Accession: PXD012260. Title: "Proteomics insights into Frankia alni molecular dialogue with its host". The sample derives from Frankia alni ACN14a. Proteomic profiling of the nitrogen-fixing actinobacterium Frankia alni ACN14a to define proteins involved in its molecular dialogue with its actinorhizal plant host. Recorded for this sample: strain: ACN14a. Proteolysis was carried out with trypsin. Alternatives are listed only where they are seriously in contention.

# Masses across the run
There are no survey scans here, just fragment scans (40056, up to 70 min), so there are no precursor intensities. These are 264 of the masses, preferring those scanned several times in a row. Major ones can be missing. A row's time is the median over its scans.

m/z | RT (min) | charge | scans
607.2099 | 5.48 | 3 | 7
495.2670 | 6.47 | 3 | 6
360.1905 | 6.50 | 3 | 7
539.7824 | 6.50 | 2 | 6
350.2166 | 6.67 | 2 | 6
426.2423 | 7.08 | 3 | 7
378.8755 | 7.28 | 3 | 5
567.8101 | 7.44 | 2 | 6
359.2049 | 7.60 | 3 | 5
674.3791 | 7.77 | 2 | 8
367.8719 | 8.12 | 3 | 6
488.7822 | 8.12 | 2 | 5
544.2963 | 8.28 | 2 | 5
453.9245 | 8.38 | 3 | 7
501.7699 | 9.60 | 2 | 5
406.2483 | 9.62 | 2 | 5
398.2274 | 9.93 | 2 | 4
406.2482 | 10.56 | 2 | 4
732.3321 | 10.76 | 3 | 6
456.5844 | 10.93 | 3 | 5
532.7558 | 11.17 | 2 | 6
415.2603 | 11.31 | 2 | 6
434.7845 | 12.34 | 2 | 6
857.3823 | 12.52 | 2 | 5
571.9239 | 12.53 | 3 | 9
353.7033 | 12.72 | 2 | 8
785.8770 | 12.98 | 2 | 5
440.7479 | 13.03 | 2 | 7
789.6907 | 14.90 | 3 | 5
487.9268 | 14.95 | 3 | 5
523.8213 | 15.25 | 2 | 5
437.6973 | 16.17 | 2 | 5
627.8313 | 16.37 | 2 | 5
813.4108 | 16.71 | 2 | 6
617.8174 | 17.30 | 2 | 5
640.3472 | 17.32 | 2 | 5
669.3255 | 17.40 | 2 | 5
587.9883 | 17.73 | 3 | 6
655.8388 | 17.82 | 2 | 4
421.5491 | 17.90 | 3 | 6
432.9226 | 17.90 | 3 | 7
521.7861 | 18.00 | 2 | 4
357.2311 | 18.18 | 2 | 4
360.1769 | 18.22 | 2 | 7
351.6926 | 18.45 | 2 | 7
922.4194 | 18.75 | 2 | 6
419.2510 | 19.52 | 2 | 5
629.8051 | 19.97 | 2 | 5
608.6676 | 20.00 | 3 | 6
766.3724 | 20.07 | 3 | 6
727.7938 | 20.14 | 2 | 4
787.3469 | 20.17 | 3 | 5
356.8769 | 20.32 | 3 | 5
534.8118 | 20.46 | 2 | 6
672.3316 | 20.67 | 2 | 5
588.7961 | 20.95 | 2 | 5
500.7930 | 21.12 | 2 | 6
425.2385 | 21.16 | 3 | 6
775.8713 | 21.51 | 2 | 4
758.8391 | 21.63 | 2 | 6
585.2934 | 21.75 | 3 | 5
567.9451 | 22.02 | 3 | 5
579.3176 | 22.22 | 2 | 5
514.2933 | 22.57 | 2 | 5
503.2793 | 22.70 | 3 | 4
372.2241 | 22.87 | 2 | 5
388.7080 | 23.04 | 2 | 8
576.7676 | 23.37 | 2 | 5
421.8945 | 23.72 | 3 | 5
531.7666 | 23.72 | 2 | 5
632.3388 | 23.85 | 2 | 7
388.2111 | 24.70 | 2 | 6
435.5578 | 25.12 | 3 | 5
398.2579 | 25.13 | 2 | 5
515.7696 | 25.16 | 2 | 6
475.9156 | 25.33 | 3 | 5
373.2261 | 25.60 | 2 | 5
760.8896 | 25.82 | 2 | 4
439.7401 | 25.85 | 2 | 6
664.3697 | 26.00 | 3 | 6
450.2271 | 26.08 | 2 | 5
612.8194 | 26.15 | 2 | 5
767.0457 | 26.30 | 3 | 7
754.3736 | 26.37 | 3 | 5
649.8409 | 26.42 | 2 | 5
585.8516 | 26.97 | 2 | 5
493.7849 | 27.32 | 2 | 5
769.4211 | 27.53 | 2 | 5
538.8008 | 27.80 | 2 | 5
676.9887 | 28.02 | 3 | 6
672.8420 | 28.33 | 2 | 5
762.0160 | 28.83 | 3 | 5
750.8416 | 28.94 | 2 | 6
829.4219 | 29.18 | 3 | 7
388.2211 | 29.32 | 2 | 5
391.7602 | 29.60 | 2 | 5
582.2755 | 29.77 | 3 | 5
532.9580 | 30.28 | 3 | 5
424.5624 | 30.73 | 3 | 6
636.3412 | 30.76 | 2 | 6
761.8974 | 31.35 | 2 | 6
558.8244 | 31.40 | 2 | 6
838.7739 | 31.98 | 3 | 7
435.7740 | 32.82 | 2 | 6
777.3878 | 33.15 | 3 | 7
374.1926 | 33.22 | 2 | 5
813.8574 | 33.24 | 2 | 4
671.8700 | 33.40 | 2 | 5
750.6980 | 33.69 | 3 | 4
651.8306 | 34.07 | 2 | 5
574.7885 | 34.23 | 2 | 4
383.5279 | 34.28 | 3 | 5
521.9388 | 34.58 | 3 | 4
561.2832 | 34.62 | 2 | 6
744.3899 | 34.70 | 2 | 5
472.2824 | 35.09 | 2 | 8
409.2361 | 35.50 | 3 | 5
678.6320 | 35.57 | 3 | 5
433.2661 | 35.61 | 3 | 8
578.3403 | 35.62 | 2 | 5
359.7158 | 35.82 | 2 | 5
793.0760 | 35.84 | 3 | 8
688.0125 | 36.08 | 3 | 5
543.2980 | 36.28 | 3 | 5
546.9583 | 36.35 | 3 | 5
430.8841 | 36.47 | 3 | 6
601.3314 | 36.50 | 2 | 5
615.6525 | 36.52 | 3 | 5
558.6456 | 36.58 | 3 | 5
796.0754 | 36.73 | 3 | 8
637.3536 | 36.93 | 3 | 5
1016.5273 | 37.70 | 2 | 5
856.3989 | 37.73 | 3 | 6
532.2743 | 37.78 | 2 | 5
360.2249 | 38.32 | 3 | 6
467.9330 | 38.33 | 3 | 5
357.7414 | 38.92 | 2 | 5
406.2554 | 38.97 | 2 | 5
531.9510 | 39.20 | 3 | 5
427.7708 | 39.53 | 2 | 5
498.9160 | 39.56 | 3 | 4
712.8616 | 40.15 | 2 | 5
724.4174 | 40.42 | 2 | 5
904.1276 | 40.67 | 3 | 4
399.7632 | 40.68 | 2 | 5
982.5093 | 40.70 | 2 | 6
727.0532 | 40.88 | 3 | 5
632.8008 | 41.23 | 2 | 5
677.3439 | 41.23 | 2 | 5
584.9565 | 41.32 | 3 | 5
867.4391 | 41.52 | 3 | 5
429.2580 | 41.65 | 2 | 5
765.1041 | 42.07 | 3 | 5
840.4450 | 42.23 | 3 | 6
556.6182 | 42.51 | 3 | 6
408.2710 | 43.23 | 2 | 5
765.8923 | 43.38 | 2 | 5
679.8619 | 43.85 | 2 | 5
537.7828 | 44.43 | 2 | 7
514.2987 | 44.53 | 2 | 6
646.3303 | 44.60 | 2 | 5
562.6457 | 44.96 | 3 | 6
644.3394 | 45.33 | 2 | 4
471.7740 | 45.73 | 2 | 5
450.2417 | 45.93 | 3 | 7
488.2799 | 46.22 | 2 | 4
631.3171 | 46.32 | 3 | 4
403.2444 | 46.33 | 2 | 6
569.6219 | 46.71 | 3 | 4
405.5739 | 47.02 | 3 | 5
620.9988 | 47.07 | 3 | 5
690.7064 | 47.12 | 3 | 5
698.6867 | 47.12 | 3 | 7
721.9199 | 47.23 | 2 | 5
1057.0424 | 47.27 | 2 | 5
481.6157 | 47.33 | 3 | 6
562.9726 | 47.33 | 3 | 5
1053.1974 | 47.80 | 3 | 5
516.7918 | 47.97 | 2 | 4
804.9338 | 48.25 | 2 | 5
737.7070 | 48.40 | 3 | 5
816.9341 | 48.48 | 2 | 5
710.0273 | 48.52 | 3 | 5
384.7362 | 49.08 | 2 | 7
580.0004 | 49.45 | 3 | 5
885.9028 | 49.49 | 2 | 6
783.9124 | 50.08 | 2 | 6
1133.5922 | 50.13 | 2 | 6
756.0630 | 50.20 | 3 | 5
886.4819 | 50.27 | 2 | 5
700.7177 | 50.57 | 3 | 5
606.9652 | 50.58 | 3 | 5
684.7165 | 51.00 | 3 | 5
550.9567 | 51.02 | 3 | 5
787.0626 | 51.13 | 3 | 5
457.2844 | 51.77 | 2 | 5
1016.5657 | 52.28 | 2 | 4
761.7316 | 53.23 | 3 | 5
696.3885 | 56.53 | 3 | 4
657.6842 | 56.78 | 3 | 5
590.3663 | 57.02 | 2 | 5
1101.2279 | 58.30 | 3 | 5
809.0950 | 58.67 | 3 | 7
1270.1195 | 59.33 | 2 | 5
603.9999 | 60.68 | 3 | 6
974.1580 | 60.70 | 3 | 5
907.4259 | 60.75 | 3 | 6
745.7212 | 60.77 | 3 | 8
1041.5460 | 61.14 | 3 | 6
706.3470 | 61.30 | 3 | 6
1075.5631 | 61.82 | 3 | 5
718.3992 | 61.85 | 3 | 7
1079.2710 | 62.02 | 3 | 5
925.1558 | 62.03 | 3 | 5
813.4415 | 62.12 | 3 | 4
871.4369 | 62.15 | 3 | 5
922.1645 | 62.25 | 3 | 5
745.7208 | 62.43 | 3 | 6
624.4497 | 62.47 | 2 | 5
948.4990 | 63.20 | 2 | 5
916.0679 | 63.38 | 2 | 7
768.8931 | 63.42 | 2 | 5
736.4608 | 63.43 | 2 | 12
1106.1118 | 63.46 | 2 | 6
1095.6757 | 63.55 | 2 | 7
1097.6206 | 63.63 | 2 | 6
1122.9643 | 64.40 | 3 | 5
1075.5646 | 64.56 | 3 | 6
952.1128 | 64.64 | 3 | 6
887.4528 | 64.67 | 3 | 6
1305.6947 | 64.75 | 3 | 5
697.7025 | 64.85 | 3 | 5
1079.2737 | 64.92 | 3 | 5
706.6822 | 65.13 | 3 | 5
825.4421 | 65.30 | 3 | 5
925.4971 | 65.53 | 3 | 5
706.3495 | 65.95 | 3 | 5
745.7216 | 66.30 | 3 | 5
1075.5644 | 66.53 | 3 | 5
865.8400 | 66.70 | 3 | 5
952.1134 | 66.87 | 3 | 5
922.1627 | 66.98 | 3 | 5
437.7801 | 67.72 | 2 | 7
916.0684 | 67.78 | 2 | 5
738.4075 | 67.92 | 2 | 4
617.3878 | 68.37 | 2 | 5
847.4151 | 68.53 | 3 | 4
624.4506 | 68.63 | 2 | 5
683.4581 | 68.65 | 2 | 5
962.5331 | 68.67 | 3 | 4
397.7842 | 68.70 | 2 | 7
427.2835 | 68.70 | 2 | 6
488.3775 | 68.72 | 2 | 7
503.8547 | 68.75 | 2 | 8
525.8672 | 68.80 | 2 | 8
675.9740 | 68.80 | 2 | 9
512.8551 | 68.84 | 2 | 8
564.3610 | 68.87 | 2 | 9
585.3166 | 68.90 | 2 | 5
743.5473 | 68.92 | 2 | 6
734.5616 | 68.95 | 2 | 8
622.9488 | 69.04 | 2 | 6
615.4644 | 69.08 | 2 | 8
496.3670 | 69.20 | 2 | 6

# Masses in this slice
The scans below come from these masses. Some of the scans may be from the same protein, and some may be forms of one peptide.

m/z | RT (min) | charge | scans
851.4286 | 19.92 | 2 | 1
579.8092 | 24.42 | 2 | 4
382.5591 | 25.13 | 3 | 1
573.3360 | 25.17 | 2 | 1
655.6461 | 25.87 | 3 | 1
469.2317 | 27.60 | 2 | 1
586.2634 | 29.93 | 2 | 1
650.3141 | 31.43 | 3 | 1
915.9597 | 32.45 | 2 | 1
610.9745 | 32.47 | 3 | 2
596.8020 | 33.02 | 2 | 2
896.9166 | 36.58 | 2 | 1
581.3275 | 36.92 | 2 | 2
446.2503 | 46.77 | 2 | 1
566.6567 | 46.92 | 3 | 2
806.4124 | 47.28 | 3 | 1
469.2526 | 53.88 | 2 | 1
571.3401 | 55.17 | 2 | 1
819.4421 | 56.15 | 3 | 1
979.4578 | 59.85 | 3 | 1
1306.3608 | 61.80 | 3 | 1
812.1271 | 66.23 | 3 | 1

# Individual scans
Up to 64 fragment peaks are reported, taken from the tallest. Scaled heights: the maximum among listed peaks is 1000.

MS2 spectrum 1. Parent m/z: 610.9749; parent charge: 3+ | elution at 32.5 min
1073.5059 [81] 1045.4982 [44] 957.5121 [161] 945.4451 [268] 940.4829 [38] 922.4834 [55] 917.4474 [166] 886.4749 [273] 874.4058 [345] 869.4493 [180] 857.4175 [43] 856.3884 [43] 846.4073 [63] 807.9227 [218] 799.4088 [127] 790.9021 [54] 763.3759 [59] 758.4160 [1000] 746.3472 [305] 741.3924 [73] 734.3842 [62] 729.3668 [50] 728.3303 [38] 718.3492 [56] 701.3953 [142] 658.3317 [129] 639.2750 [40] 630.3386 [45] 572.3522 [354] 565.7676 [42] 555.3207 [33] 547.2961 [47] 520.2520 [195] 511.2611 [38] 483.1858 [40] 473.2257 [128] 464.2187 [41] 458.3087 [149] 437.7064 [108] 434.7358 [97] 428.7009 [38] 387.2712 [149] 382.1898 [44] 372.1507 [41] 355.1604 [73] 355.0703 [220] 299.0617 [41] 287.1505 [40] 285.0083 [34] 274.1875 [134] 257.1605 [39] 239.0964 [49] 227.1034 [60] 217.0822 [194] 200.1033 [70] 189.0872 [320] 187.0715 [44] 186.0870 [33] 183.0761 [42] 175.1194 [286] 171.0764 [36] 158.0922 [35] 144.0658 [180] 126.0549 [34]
Proposed peptides: {"DTFRPEQAQGENALVR": 0.99}
Fragment matches:
158.0922: y1-NH3
175.1194: y1
186.0870: int(QG)
187.0715: int(GE)
189.0872: a2
200.1033: int(QA)
217.0822: b2
227.1034: int(PE)
257.1605: y2-NH3
274.1875: y2
355.1604: int(PEQ)
372.1507: int(GENA)
387.2712: y3
428.7009: b7-H2O++
434.7358: y8-H2O++
437.7064: b7++
458.3087: y4
464.2187: b8-H2O++
473.2257: b8++
511.2611: int(RPEQ)
520.2520: b4
555.3207: y5-NH3
565.7676: b10++
572.3522: y5
701.3953: y6
718.3492: a6
728.3303: b6-H2O
734.3842: y13++
741.3924: y7-NH3
746.3472: b6
758.4160: y7
799.4088: y14-NH3++
807.9227: y14++
846.4073: a7
856.3884: b7-H2O
869.4493: y8-NH3
874.4058: b7
886.4749: y8
917.4474: a8
940.4829: y9-NH3
945.4451: b8
957.5121: y9
1073.5059: b9

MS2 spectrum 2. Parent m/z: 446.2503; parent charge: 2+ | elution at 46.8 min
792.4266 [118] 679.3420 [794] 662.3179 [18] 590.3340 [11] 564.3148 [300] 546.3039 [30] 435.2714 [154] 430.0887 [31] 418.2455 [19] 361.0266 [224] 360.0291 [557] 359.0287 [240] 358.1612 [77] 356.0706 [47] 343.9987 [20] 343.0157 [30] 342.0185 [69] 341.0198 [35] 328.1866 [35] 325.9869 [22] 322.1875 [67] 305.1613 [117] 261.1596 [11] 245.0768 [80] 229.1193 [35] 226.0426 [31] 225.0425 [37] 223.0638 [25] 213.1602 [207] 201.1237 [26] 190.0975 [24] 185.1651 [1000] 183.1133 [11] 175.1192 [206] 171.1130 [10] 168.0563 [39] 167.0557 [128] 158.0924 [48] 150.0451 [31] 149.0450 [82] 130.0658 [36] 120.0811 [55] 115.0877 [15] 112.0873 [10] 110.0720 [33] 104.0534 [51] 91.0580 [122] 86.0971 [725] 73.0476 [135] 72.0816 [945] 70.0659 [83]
Proposed peptides: {"VLDEIFR": 0.99}
Fragment matches:
72.0816: immonium V
86.0971: immonium L/I
112.0873: immonium R-NH3
120.0811: immonium F
158.0924: y1-NH3
175.1192: y1
185.1651: a2
201.1237: int(LD-CO)
213.1602: b2
229.1193: int(LD)
245.0768: int(DE)
261.1596: int(IF)
305.1613: y2-NH3
322.1875: y2
328.1866: b3
358.1612: int(LDE)
418.2455: y3-NH3
435.2714: y3
546.3039: y4-H2O
564.3148: y4
662.3179: y5-NH3
679.3420: y5
792.4266: y6

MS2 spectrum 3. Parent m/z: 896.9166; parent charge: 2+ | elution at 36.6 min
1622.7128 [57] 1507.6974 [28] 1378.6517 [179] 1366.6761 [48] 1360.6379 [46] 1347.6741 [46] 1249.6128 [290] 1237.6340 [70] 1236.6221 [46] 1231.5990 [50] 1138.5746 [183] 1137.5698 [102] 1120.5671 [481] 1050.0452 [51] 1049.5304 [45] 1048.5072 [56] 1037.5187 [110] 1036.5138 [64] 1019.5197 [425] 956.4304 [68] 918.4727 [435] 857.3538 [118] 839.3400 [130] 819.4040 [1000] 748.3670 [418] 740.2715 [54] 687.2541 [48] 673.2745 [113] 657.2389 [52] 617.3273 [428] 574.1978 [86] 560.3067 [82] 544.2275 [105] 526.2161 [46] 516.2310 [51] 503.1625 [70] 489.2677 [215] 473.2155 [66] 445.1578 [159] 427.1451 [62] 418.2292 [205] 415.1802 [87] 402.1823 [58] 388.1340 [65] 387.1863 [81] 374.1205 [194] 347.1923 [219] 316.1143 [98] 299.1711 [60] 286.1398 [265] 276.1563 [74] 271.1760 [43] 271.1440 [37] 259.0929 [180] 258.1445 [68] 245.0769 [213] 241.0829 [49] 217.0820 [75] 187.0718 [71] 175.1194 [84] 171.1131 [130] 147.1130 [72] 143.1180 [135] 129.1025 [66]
Proposed peptides: {"VADEEETTVAMGAAAAEK": 0.99}
Fragment matches:
129.1025: y1-H2O
143.1180: a2
147.1130: y1
171.1131: b2
187.0718: int(AD)
217.0820: int(DE-CO)
241.0829: int(EE-H2O)
245.0769: int(DE)
258.1445: a3
259.0929: int(EE)
276.1563: y2
286.1398: b3
316.1143: int(ADE)
347.1923: y3
374.1205: int(DEE)
387.1863: a4
388.1340: int(EEE)
415.1802: b4
418.2292: y4
445.1578: int(ADEE)
489.2677: y5
503.1625: int(DEEE)
516.2310: a5
526.2161: b5-H2O
544.2275: b5
560.3067: y6
617.3273: y7
673.2745: b6
748.3670: y8
819.4040: y9
857.3538: b8-H2O
918.4727: y10
956.4304: b9-H2O
1019.5197: y11
1120.5671: y12
1231.5990: y13-H2O
1249.6128: y13
1360.6379: y14-H2O
1378.6517: y14
1507.6974: y15
1622.7128: y16

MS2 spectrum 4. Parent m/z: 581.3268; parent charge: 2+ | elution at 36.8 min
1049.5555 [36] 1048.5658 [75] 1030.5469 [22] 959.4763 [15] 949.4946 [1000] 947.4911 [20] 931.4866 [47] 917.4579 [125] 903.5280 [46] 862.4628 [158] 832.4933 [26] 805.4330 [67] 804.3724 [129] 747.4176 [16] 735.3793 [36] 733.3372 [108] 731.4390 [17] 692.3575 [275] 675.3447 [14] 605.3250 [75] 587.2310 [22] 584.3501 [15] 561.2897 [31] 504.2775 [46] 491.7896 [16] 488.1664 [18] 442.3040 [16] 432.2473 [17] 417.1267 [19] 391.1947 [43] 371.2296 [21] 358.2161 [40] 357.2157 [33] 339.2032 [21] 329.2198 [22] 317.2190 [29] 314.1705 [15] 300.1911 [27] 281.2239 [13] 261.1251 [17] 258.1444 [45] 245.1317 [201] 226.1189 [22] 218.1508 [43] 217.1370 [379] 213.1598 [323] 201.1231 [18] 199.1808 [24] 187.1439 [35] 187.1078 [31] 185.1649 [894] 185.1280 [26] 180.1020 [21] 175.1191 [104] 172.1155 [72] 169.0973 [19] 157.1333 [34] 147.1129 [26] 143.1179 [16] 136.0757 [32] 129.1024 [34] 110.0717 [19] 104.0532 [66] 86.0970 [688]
Proposed peptides: {"IVSGLSTLSER": 0.99}
Fragment matches:
86.0970: immonium L/I
169.0973: int(VS-H2O)
175.1191: y1
185.1649: a2
187.1078: int(VS)
201.1231: int(LS)
213.1598: b2
258.1444: int(SGL)
300.1911: b3
329.2198: a4
339.2032: b4-H2O
357.2157: b4
391.1947: y3
504.2775: y4
605.3250: y5
692.3575: y6
862.4628: y8
931.4866: y9-H2O
949.4946: y9
1030.5469: y10-H2O
1048.5658: y10

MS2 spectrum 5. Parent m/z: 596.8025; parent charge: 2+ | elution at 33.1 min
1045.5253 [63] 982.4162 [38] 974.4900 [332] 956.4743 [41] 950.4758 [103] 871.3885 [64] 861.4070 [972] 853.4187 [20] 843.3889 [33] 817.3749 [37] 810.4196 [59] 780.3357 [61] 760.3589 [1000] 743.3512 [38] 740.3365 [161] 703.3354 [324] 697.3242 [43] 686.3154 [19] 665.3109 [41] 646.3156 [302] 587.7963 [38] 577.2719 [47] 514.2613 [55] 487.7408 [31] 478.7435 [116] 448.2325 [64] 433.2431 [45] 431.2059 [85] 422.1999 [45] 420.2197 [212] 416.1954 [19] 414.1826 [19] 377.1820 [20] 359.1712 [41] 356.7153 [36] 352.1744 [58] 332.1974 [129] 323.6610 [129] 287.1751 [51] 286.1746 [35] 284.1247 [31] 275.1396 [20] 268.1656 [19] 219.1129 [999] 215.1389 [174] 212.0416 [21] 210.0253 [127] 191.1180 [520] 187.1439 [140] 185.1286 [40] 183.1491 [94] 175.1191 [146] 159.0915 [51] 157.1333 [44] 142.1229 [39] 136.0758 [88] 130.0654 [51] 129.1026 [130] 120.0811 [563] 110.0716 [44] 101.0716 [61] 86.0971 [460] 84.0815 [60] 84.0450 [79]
Proposed peptides: {"FALTGGPEGSTR": 0.99}
Fragment matches:
84.0450: immonium E-H2O
86.0971: immonium L/I
120.0811: immonium F
157.1333: int(AL-CO)
175.1191: y1
185.1286: int(AL)
187.1439: int(LT-CO)
191.1180: a2
215.1389: int(LT)
219.1129: b2
268.1656: int(ALT-H2O)
284.1247: int(GPE)
286.1746: int(ALT)
323.6610: y6++
332.1974: b3
352.1744: y7++
420.2197: y4
422.1999: y9-H2O++
431.2059: y9++
433.2431: b4
478.7435: y10-H2O++
514.2613: y11-H2O++
587.7963: parent-H2O++
646.3156: y6
686.3154: y7-NH3
703.3354: y7
760.3589: y8
843.3889: y9-H2O
861.4070: y9
956.4743: y10-H2O
974.4900: y10
1045.5253: y11

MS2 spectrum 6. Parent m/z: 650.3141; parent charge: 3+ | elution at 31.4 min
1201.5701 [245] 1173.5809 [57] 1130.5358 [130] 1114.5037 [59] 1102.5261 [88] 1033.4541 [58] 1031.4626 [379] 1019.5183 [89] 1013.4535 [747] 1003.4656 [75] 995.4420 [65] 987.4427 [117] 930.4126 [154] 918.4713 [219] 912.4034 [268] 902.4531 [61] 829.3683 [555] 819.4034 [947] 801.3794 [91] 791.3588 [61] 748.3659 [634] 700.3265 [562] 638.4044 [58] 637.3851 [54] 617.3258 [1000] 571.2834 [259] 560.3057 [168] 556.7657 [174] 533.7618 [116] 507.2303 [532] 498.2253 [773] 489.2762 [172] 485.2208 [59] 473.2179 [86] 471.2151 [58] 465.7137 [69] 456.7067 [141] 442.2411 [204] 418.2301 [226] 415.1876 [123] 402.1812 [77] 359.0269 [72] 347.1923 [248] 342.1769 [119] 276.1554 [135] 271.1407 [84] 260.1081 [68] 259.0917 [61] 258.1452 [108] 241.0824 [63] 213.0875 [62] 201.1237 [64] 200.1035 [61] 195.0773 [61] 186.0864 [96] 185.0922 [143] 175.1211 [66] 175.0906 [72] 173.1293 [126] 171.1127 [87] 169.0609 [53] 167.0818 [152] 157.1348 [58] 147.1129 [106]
Compared with scan 3, this peptide measures about 156.10 Da heavier. Shared peaks include scan 3's y3, y4, y6, y7, y8, y9, y10 and y11. Shifted by that mass: scan 3's b3 to 442.2411 (b4 here), b4 to 571.2834 (b5 here), b5 to 700.3265 (b6 here), b6 to 829.3683 (b7 here).
Proposed peptides: {"RVADEEETTVAMGAAAAEK": 0.99}
Fragment matches:
147.1129: y1
171.1127: int(VA)
173.1293: int(TV-CO)
200.1035: int(GAA)
201.1237: int(TV)
241.0824: int(EE-H2O)
258.1452: y2-H2O
259.0917: int(EE)
260.1081: int(AMG)
271.1407: int(GAAA)
276.1554: y2
347.1923: y3
415.1876: b7++
418.2301: y4
442.2411: b4
456.7067: b8-H2O++
465.7137: b8++
507.2303: b9-H2O++
556.7657: b10-H2O++
560.3057: y6
571.2834: b5
617.3258: y7
700.3265: b6
748.3659: y8
801.3794: a7
819.4034: y9
829.3683: b7
912.4034: b8-H2O
918.4713: y10
930.4126: b8
1003.4656: a9
1013.4535: b9-H2O
1019.5183: y11
1031.4626: b9
1130.5358: b10
1173.5809: a11
1201.5701: b11

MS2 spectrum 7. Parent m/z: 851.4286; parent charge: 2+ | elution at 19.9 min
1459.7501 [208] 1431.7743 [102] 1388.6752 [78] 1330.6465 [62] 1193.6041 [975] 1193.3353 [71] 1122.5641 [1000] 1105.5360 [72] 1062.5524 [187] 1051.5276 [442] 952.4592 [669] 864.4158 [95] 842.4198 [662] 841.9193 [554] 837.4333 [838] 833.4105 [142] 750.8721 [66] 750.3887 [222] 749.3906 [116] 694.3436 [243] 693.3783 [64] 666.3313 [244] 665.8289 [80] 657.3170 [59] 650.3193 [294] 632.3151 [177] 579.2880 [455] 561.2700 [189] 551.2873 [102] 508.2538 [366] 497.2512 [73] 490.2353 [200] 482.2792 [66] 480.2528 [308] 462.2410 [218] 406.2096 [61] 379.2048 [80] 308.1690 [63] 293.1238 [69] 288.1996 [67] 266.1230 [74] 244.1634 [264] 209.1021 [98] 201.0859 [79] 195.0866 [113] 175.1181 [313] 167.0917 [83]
Proposed peptides: unassigned

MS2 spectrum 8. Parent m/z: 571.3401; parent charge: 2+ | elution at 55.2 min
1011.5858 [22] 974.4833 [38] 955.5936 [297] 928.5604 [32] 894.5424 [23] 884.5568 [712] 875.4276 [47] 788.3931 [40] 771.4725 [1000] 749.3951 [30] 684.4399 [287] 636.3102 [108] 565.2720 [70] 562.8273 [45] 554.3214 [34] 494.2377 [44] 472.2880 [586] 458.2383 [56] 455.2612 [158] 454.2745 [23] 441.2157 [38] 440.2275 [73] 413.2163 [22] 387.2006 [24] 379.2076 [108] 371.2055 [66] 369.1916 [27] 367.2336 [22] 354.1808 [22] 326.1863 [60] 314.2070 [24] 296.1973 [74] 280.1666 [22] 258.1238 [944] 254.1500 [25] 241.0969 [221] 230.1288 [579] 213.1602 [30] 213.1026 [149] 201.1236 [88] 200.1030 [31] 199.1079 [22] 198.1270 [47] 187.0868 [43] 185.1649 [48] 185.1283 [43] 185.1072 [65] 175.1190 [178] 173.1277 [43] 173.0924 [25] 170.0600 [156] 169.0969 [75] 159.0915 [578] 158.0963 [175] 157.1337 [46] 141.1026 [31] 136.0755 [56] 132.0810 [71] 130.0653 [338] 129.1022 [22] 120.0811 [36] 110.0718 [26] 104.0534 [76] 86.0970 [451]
Proposed peptides: {"WAISLVPTVR": 0.99}
Fragment matches:
86.0970: immonium L/I
157.1337: int(AI-CO)
159.0915: immonium W
173.1277: int(IS-CO)
175.1190: y1
185.1283: int(AI)
185.1649: int(LV-CO)
199.1079: int(PT)
201.1236: int(IS)
213.1602: int(LV)
230.1288: a2
258.1238: b2
296.1973: int(ISL-H2O)
314.2070: int(ISL)
371.2055: b3
440.2275: b4-H2O
454.2745: y4-H2O
455.2612: y4-NH3
458.2383: b4
472.2880: y4
562.8273: parent-NH3++
684.4399: y6
771.4725: y7
884.5568: y8
955.5936: y9

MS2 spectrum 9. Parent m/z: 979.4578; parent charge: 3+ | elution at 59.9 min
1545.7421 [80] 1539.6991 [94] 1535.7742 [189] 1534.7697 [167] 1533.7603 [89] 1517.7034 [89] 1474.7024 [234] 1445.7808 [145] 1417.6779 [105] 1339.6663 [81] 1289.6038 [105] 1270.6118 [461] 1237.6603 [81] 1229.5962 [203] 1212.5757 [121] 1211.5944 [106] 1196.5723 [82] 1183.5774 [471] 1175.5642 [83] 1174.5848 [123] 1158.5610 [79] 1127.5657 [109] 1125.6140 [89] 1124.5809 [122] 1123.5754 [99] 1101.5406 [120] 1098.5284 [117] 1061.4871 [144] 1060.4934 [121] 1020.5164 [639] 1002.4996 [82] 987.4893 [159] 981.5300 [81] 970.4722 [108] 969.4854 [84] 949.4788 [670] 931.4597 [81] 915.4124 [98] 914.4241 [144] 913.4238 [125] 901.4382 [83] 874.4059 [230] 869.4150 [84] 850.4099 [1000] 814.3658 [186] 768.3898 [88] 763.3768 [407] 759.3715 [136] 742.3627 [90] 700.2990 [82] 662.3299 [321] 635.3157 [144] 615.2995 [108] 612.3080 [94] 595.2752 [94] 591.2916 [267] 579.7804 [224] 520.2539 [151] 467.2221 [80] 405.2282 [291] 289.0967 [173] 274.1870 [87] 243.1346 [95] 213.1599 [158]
Proposed peptides: {"IGAGNAGAFDINGAC[+57.0215]AGFSYAVSTAADMVR at M+2": 0.99}
Fragment matches:
274.1870: y2
289.0967: int(GAC[+57.0215])
405.2282: y3
467.2221: b6-NH3
520.2539: y4
591.2916: y5
612.3080: b8
662.3299: y6
763.3768: y7
850.4099: y8
874.4059: b10
931.4597: y9-H2O
949.4788: y9
969.4854: b11-H2O
970.4722: b11-NH3
987.4893: b11
1002.4996: y10-H2O
1020.5164: y10
1101.5406: b12
1158.5610: b13
1183.5774: y11
1212.5757: b14-NH3
1229.5962: b14
1270.6118: y12
1417.6779: y13
1474.7024: y14
1545.7421: y15

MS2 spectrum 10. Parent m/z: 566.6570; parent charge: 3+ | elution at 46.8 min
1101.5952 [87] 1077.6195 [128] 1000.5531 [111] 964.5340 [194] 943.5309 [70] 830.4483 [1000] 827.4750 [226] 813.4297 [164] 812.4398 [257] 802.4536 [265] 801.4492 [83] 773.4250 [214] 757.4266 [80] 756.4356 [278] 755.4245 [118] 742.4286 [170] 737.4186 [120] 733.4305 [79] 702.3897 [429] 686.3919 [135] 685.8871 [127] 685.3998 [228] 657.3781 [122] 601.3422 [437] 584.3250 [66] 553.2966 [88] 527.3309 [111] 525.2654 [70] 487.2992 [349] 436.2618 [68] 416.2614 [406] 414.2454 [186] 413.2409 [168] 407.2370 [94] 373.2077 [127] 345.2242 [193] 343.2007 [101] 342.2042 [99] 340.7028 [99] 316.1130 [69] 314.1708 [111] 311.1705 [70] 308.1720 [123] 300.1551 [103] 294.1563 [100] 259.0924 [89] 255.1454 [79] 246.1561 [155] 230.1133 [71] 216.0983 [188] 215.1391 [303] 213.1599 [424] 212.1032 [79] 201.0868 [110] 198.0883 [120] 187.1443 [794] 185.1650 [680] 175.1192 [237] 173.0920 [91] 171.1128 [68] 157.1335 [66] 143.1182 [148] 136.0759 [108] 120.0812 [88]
Proposed peptides: {"IVEALATGIGATNAAVAR": 0.99}
Fragment matches:
143.1182: int(GI-CO)
171.1128: int(GI)
173.0920: int(AT)
175.1192: y1
185.1650: a2
198.0883: int(TN-H2O)
201.0868: int(EA)
212.1032: int(ATG-H2O)
213.1599: b2
216.0983: int(TN)
230.1133: int(ATG)
246.1561: y2
300.1551: int(VEA)
314.1708: int(EAL)
342.2042: b3
343.2007: int(LATG)
345.2242: y3
413.2409: b4
416.2614: y4
487.2992: y5
601.3422: y6
702.3897: y7
737.4186: b8-H2O
755.4245: b8
773.4250: y8
812.4398: y9-H2O
830.4483: y9
943.5309: y10
1000.5531: y11
1101.5952: y12
Probably mixed in: TLLGHVLHAAGTLAAPR [z=3] - b2 215.1391, y4 414.2454, y5 527.3309, y7 685.3998, y8 756.4356, y9 827.4750, y10 964.5340, y11 1077.6195

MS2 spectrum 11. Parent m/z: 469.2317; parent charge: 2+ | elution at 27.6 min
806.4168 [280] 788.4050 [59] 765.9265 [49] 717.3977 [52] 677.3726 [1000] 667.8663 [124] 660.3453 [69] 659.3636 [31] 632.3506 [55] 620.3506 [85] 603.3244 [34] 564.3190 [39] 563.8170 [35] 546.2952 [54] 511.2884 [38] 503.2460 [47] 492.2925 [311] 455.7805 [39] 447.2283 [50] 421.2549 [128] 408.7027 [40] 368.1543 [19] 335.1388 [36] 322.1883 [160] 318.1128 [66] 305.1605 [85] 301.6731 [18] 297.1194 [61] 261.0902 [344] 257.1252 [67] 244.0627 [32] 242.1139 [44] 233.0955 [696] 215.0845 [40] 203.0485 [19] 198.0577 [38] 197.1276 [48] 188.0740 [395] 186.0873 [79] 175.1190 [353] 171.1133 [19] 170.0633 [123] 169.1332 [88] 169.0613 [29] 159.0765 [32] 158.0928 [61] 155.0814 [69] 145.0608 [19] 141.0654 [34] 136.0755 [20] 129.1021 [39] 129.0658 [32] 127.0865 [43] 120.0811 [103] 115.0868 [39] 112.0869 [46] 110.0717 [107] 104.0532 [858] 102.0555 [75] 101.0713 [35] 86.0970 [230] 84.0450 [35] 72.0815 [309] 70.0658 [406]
Proposed peptides: {"MEGQAVFR": 0.99}
Fragment matches:
72.0815: immonium V
84.0450: immonium E-H2O
101.0713: immonium Q
102.0555: immonium E
104.0532: immonium M
112.0869: immonium R-NH3
120.0811: immonium F
158.0928: y1-NH3
171.1133: int(AV)
175.1190: y1
186.0873: int(GQ)
233.0955: a2
257.1252: int(GQA)
261.0902: b2
305.1605: y2-NH3
318.1128: b3
322.1883: y2
421.2549: y3
492.2925: y4
603.3244: y5-NH3
620.3506: y5
660.3453: y6-NH3
677.3726: y6
788.4050: y7-H2O
806.4168: y7

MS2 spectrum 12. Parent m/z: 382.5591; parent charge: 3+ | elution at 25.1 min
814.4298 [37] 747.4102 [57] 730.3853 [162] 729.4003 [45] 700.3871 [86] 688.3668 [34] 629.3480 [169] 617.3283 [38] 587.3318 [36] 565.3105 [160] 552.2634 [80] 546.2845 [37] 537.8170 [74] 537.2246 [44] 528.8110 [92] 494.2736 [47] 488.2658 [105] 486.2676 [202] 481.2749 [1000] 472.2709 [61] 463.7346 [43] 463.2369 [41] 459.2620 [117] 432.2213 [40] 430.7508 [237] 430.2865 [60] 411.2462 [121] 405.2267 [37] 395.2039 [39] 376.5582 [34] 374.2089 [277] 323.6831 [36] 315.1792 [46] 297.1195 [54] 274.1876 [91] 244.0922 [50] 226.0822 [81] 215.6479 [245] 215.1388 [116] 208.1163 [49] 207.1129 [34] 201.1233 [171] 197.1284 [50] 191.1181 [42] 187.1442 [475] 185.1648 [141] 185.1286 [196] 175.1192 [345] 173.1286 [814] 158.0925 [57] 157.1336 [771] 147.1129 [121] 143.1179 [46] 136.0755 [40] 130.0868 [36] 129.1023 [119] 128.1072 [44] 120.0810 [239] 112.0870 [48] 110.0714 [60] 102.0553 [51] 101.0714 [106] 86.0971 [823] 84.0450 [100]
Proposed peptides: {"ALTITTDRVR": 0.99}
Fragment matches:
86.0971: immonium L/I
112.0870: immonium R-NH3
157.1336: a2
158.0925: y1-NH3
175.1192: y1
185.1286: b2
187.1442: int(LT-CO)
197.1284: int(LT-H2O)
215.1388: int(LT)
215.6479: y3++
274.1876: y2
323.6831: y5++
374.2089: y6++
376.5582: parent-H2O+++
430.2865: y3
430.7508: y7++
472.2709: y8-H2O++
481.2749: y8++
528.8110: y9-H2O++
537.8170: y9++
729.4003: y6-H2O
730.3853: y6-NH3
747.4102: y6
Probably mixed in: TVENAFAHVR [z=3] - b2 201.1233, y3 411.2462, y5 629.3480, y6 700.3871, y7 814.4298

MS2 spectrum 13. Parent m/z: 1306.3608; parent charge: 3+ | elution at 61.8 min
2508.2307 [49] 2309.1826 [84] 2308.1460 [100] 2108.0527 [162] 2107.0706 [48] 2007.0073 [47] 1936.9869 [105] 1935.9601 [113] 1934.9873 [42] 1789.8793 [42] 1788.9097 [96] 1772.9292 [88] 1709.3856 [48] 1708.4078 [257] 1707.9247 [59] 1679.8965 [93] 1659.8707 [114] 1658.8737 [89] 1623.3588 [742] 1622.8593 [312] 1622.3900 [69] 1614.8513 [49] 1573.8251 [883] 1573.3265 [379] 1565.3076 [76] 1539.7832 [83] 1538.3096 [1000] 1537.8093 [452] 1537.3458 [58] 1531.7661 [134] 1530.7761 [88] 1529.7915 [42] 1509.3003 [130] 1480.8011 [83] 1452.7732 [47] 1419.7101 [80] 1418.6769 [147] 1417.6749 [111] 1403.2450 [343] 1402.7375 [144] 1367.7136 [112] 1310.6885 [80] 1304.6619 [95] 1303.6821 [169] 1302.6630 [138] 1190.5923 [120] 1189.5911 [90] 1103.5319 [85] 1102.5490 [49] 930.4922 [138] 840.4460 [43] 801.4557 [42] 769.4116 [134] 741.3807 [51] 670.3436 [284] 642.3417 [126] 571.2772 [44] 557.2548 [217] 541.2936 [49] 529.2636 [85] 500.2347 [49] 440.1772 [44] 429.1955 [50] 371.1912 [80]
Proposed peptides: unknown

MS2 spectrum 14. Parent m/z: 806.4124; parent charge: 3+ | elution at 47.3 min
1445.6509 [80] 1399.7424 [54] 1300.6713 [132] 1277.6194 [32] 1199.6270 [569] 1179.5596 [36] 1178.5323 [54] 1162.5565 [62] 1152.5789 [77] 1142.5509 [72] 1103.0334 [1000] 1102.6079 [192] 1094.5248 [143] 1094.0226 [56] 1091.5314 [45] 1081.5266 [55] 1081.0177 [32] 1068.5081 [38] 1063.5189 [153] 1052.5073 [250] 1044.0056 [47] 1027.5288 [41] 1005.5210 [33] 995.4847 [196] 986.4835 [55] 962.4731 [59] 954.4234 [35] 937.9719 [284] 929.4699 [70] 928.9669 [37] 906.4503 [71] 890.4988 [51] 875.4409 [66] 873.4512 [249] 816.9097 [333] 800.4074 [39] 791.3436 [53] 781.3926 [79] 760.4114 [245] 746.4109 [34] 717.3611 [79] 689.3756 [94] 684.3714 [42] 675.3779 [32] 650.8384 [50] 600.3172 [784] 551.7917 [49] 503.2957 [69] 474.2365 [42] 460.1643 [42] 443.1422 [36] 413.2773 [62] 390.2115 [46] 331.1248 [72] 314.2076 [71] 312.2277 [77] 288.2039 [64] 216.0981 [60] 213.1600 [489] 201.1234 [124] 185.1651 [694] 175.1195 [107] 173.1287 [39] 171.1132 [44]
Proposed peptides: {"LVTNDEIAQRVDTSDAWIQSR": 0.90}
Fragment matches:
173.1287: int(VT-CO)
175.1195: y1
185.1651: a2
201.1234: int(VT)
213.1600: b2
216.0981: int(TN)
314.2076: b3
331.1248: int(TND)
390.2115: y3
503.2957: y4
689.3756: y5
717.3611: y12++
760.4114: y6
781.3926: y13++
800.4074: parent-H2O+++
816.9097: y14++
873.4512: y15++
875.4409: y7
928.9669: y16-H2O++
929.4699: y16-NH3++
937.9719: y16++
962.4731: y8
986.4835: y17-H2O++
995.4847: y17++
1044.0056: y18-NH3++
1052.5073: y18++
1063.5189: y9
1094.0226: y19-H2O++
1094.5248: y19-NH3++
1103.0334: y19++
1152.5789: y20++
1277.6194: y11
Probably mixed in: QVGQTGIPVYNVANAC[+57.0215]ATGATAVR [z=3] - y7 675.3779, b7 684.3714, y9 906.4503, y11 1091.5314

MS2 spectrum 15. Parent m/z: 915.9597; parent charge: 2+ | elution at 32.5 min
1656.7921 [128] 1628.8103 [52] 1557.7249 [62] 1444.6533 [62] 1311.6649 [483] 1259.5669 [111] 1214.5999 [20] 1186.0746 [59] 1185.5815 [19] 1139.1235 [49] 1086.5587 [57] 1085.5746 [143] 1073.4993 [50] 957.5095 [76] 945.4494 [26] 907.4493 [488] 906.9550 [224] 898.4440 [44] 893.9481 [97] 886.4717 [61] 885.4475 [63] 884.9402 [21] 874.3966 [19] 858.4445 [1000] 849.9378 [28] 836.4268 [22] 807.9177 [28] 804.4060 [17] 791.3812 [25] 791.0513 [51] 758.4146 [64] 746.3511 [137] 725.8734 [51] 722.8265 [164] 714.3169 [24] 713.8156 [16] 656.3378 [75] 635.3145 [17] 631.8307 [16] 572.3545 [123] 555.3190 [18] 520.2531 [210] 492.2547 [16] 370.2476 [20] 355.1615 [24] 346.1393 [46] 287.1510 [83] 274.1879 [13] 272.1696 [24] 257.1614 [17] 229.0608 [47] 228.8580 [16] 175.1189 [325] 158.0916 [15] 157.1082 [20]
Same neutral mass as scan 1, at another charge and at about the same time. Recurring here: scan 1's b9, y1, y2, y5, y7, y8, y9 and y14++.
Proposed peptides: {"DTFRPEQAQGENALVR": 0.99}
Fragment matches:
157.1082: y1-H2O
158.0916: y1-NH3
175.1189: y1
257.1614: y2-NH3
274.1879: y2
346.1393: b3-H2O
355.1615: int(PEQ)
370.2476: y3-NH3
492.2547: a4
520.2531: b4
555.3190: y5-NH3
572.3545: y5
656.3378: y12++
713.8156: b13-H2O++
714.3169: b13-NH3++
722.8265: b13++
725.8734: y13-NH3++
746.3511: b6
758.4146: y7
807.9177: y14++
849.9378: y15-NH3++
858.4445: y15++
874.3966: b7
886.4717: y8
906.9550: parent-H2O++
907.4493: parent-NH3++
945.4494: b8
957.5095: y9
1073.4993: b9
1085.5746: y10
1214.5999: y11
1259.5669: b11
1311.6649: y12
1444.6533: b13
1557.7249: b14
1628.8103: a15
1656.7921: b15

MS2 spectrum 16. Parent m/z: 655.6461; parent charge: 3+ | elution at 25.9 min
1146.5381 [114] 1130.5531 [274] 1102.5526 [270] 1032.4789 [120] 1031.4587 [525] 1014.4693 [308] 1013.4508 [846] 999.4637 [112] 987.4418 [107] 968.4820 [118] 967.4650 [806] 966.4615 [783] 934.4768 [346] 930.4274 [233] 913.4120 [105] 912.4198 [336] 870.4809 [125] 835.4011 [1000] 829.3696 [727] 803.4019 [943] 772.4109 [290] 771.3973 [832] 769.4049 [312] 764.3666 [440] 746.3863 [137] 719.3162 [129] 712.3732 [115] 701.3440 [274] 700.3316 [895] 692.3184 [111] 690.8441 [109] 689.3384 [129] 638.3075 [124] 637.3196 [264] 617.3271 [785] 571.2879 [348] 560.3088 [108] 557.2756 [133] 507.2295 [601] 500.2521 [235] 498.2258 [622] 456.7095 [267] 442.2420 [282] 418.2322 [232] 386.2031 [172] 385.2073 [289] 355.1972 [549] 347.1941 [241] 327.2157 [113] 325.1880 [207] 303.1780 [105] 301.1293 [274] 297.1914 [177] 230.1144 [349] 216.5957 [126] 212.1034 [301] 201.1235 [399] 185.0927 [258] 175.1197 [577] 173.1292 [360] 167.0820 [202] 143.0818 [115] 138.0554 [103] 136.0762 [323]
Compared with scan 6, the neutral mass is about 16.00 Da heavier. Shared peaks include that scan's b7, b8, b9, b10, y3, y4, y6 and y7. Shifted by that mass: that scan's y8 to 764.3666, y9 to 835.4011, y10 to 934.4768.
Proposed peptides: {"RVADEEETTVAM[+15.9949]GAAAAEK": 0.99}
Fragment matches:
143.0818: int(AA)
173.1292: int(TV-CO)
201.1235: int(TV)
327.2157: b3
347.1941: y3
418.2322: y4
442.2420: b4
456.7095: b8-H2O++
507.2295: b9-H2O++
560.3088: y6
571.2879: b5
617.3271: y7
700.3316: b6
764.3666: y8
829.3696: b7
835.4011: y9
912.4198: b8-H2O
930.4274: b8
934.4768: y10
1013.4508: b9-H2O
1031.4587: b9
1130.5531: b10

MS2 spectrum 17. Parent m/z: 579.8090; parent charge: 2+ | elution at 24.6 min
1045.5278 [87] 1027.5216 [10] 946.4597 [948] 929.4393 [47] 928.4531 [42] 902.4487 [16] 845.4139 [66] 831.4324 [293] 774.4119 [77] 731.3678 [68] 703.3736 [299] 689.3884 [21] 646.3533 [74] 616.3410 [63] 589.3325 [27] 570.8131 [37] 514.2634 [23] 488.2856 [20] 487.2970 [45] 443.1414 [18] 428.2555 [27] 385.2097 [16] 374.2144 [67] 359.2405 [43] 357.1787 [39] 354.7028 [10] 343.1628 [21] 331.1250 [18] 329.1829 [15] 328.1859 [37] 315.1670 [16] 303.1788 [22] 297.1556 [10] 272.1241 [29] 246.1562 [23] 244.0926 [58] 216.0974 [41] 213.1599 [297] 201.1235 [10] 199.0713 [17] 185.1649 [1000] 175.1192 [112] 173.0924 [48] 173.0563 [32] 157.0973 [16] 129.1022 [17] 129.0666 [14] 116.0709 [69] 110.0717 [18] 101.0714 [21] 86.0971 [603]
Proposed peptides: {"LVTNDEIAQR": 0.99}
Fragment matches:
86.0971: immonium L/I
101.0714: immonium Q
175.1192: y1
185.1649: a2
201.1235: int(VT)
213.1599: b2
216.0974: int(TN)
297.1556: int(VTN-H2O)
303.1788: y2
315.1670: int(VTN)
331.1250: int(TND)
357.1787: y6-H2O++
374.2144: y3
487.2970: y4
514.2634: y9-H2O++
616.3410: y5
731.3678: y6
845.4139: y7
928.4531: y8-H2O
929.4393: y8-NH3
946.4597: y8
1027.5216: y9-H2O
1045.5278: y9

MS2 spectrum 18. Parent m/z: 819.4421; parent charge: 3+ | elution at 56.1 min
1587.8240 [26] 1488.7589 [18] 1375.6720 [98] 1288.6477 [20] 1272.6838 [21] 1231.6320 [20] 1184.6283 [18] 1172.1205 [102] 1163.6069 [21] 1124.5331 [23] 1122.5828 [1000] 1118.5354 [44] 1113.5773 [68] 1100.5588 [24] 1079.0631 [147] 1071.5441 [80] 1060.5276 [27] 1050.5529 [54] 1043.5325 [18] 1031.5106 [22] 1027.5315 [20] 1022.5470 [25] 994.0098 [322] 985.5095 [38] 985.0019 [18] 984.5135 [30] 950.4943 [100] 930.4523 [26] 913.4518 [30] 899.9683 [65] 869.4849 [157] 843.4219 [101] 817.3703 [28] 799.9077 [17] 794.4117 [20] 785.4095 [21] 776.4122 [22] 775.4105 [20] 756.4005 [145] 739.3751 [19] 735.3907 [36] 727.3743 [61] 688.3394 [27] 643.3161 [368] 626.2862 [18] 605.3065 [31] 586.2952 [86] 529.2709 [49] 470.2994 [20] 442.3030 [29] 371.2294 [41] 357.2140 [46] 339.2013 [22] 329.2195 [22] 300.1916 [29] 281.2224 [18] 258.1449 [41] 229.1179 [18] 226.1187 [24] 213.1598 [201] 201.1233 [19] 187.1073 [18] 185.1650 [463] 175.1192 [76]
Compared with scan 4, this peptide measures about 1294.67 Da heavier. The peaks in common include scan 4's b2, b3, b4 and y1.
Proposed peptides: {"IVSGLSTLSEREISDLLGGPAGER": 0.99}
Fragment matches:
175.1192: y1
185.1650: a2
187.1073: int(VS)
201.1233: int(LS)
213.1598: b2
226.1187: int(GPA)
229.1179: int(DL)
258.1449: int(SGL)
300.1916: b3
329.2195: a4
339.2013: b4-H2O
357.2140: b4
442.3030: a5
470.2994: b5
529.2709: y5
586.2952: y6
626.2862: y7-NH3
643.3161: y7
735.3907: y14++
739.3751: y8-NH3
756.4005: y8
785.4095: b15-H2O++
794.4117: b15++
799.9077: y15++
843.4219: y16++
869.4849: y9
899.9683: y17++
950.4943: y18++
984.5135: y10
985.0019: y19-H2O++
985.5095: y19-H2O++ isotope
994.0098: y19++
1050.5529: y20++
1071.5441: y11
1079.0631: y21++
1113.5773: y22-H2O++
1122.5828: y22++
1163.6069: y23-NH3++
1172.1205: y23++
1184.6283: y12
1272.6838: b12
1587.8240: b15

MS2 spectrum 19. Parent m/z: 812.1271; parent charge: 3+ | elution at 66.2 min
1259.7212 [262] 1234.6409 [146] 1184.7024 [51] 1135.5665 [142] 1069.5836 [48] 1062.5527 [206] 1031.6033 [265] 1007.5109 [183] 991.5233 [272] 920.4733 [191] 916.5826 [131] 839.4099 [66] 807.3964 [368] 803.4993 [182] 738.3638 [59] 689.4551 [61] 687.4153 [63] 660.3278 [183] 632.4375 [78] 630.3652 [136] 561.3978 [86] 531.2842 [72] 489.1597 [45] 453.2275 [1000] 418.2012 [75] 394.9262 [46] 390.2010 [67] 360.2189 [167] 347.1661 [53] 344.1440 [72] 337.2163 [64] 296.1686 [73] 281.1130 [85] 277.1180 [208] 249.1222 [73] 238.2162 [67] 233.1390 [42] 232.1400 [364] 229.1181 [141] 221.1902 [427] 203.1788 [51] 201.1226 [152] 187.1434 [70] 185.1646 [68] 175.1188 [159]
Proposed peptides: none found

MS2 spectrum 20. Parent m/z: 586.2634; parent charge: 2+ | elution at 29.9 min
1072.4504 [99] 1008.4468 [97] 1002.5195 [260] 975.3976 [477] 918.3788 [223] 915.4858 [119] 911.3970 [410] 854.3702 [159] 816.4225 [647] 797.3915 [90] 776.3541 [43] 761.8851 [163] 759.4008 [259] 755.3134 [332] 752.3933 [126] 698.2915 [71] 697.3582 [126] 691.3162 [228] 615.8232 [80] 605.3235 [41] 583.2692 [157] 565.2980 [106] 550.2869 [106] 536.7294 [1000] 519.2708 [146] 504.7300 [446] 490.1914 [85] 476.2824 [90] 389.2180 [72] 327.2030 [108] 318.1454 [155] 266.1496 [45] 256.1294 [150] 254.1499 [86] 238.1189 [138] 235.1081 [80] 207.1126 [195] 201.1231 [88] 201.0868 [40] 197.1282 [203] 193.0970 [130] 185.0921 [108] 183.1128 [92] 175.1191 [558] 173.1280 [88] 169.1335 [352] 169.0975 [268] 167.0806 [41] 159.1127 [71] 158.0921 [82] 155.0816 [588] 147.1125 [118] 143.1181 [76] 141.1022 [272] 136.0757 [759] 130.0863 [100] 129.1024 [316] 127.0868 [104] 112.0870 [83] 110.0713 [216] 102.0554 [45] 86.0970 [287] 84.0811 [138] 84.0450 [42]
Proposed peptides: {"VPGYGDNM[+15.9949]FR": 0.99}
Fragment matches:
112.0870: immonium R-NH3
136.0757: immonium Y
158.0921: y1-NH3
169.1335: a2
175.1191: y1
197.1282: b2
254.1499: b3
318.1454: int(PGY)
490.1914: int(PGYGD)
504.7300: y9-CH4SO++
519.2708: y4-CH4SO
536.7294: y9++
583.2692: y4
691.3162: y6-CH4SO
698.2915: y5
755.3134: y6
911.3970: y8-CH4SO
918.3788: y7
975.3976: y8
1008.4468: y9-CH4SO
1072.4504: y9

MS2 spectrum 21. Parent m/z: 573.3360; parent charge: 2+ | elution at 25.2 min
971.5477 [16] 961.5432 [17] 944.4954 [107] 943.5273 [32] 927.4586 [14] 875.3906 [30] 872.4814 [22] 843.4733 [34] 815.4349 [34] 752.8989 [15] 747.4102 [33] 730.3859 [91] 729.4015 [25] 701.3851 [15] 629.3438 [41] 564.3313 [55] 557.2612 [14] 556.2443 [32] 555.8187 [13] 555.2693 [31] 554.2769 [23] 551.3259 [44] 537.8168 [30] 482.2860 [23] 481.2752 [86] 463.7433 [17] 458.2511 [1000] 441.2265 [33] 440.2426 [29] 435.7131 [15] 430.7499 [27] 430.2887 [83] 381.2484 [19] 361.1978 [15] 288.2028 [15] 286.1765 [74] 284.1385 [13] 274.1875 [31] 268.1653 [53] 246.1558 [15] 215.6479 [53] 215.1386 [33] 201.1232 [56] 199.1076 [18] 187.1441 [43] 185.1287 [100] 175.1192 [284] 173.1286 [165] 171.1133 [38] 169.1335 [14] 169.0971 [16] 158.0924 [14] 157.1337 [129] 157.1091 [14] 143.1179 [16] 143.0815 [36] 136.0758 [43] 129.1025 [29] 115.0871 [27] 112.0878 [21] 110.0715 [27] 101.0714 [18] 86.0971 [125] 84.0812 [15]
Same neutral mass as scan 12, in a different charge state and at about the same time. Recurring here: scan 12's b2, y1, y2, y3, y6, y7++, y8++ and y9++.
Proposed peptides: {"ALTITTDRVR": 0.99}
Fragment matches:
86.0971: immonium L/I
112.0878: immonium R-NH3
157.1091: y1-H2O
157.1337: a2
158.0924: y1-NH3
175.1192: y1
185.1287: b2
268.1653: b3-H2O
274.1875: y2
286.1765: b3
381.2484: b4-H2O
430.2887: y3
430.7499: y7++
481.2752: y8++
537.8168: y9++
564.3313: parent-H2O++
729.4015: y6-H2O
730.3859: y6-NH3
747.4102: y6
843.4733: y7-NH3
872.4814: b8
943.5273: y8-H2O
961.5432: y8
971.5477: b9

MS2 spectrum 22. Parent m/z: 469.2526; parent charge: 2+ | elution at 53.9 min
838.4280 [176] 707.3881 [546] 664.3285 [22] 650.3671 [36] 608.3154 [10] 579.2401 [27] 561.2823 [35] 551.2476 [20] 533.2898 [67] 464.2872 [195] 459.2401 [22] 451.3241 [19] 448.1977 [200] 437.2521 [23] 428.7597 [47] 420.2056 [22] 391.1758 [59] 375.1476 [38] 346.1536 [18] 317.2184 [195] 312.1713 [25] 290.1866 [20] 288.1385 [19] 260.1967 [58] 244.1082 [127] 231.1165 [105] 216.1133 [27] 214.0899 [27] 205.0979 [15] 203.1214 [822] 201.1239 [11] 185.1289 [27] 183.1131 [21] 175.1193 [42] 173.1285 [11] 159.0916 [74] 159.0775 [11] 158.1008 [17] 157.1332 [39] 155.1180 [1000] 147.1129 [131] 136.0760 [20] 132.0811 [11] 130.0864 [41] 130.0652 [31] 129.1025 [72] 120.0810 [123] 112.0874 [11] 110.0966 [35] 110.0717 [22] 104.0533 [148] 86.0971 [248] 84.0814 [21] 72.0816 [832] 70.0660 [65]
Proposed peptides: {"VMGWFGIK": 0.99}
Fragment matches:
72.0816: immonium V
84.0814: immonium K-NH3
86.0971: immonium L/I
104.0533: immonium M
120.0810: immonium F
129.1025: y1-H2O
130.0864: y1-NH3
147.1129: y1
159.0916: immonium W
203.1214: a2
205.0979: int(FG)
216.1133: int(GW-CO)
231.1165: b2
244.1082: int(GW)
260.1967: y2
288.1385: b3
317.2184: y3
375.1476: int(MGW)
391.1758: int(GWF)
448.1977: int(GWFG)
464.2872: y4
650.3671: y5
707.3881: y6
838.4280: y7

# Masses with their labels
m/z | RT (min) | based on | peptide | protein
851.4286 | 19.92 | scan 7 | unlabelled | -
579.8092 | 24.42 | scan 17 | LVTNDEIAQR | fabH
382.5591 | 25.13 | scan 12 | ALTITTDRVR | SCP2 domain-containing protein (Q0RE70)
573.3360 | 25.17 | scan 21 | ALTITTDRVR | SCP2 domain-containing protein (Q0RE70)
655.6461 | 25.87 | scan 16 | RVADEEETTVAM[+15.9949]GAAAAEK | fabH
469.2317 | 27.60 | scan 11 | MEGQAVFR | fabH
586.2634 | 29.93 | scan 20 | VPGYGDNM[+15.9949]FR | fabH
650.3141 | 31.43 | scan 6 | RVADEEETTVAMGAAAAEK | fabH
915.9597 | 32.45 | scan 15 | DTFRPEQAQGENALVR | SCP2 domain-containing protein (Q0RE70)
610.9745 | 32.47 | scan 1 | DTFRPEQAQGENALVR | SCP2 domain-containing protein (Q0RE70)
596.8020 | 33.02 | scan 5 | FALTGGPEGSTR | SCP2 domain-containing protein (Q0RE70)
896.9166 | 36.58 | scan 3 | VADEEETTVAMGAAAAEK | fabH
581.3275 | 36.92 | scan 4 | IVSGLSTLSER | SCP2 domain-containing protein (Q0RE70)
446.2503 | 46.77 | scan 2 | VLDEIFR | SCP2 domain-containing protein (Q0RE70)
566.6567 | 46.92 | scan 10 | IVEALATGIGATNAAVAR | fabH
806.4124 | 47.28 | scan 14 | LVTNDEIAQRVDTSDAWIQSR | fabH
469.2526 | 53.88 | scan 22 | VMGWFGIK | SCP2 domain-containing protein (Q0RE70)
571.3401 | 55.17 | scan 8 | WAISLVPTVR | fabH
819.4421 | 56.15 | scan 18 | IVSGLSTLSEREISDLLGGPAGER | SCP2 domain-containing protein (Q0RE70)
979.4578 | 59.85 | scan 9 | IGAGNAGAFDINGAC[+57.0215]AGFSYAVSTAADMVR at M+2 | fabH
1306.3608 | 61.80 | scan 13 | unlabelled | -
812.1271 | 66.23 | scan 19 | unlabelled | -

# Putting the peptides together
- Scans 1, 2, 4, 5, 12, 15, 18, 21 and 22: 7 peptides of SCP2 domain-containing protein (FRAAL5608, Q0RE70). These scans cover residues 15-45, 49-76, 105-114 and 146-153 of its 156 residues.
- Scans 3, 6, 8, 9, 10, 11, 14, 16, 17 and 20: 9 peptides of 3-oxoacyl-[acyl-carrier-protein] synthase III acetylCoA ACP transacylase (fabH, Q0RE13). These scans cover residues 12-32, 39-57, 94-123, 187-214 and 239-256 of its 307 residues.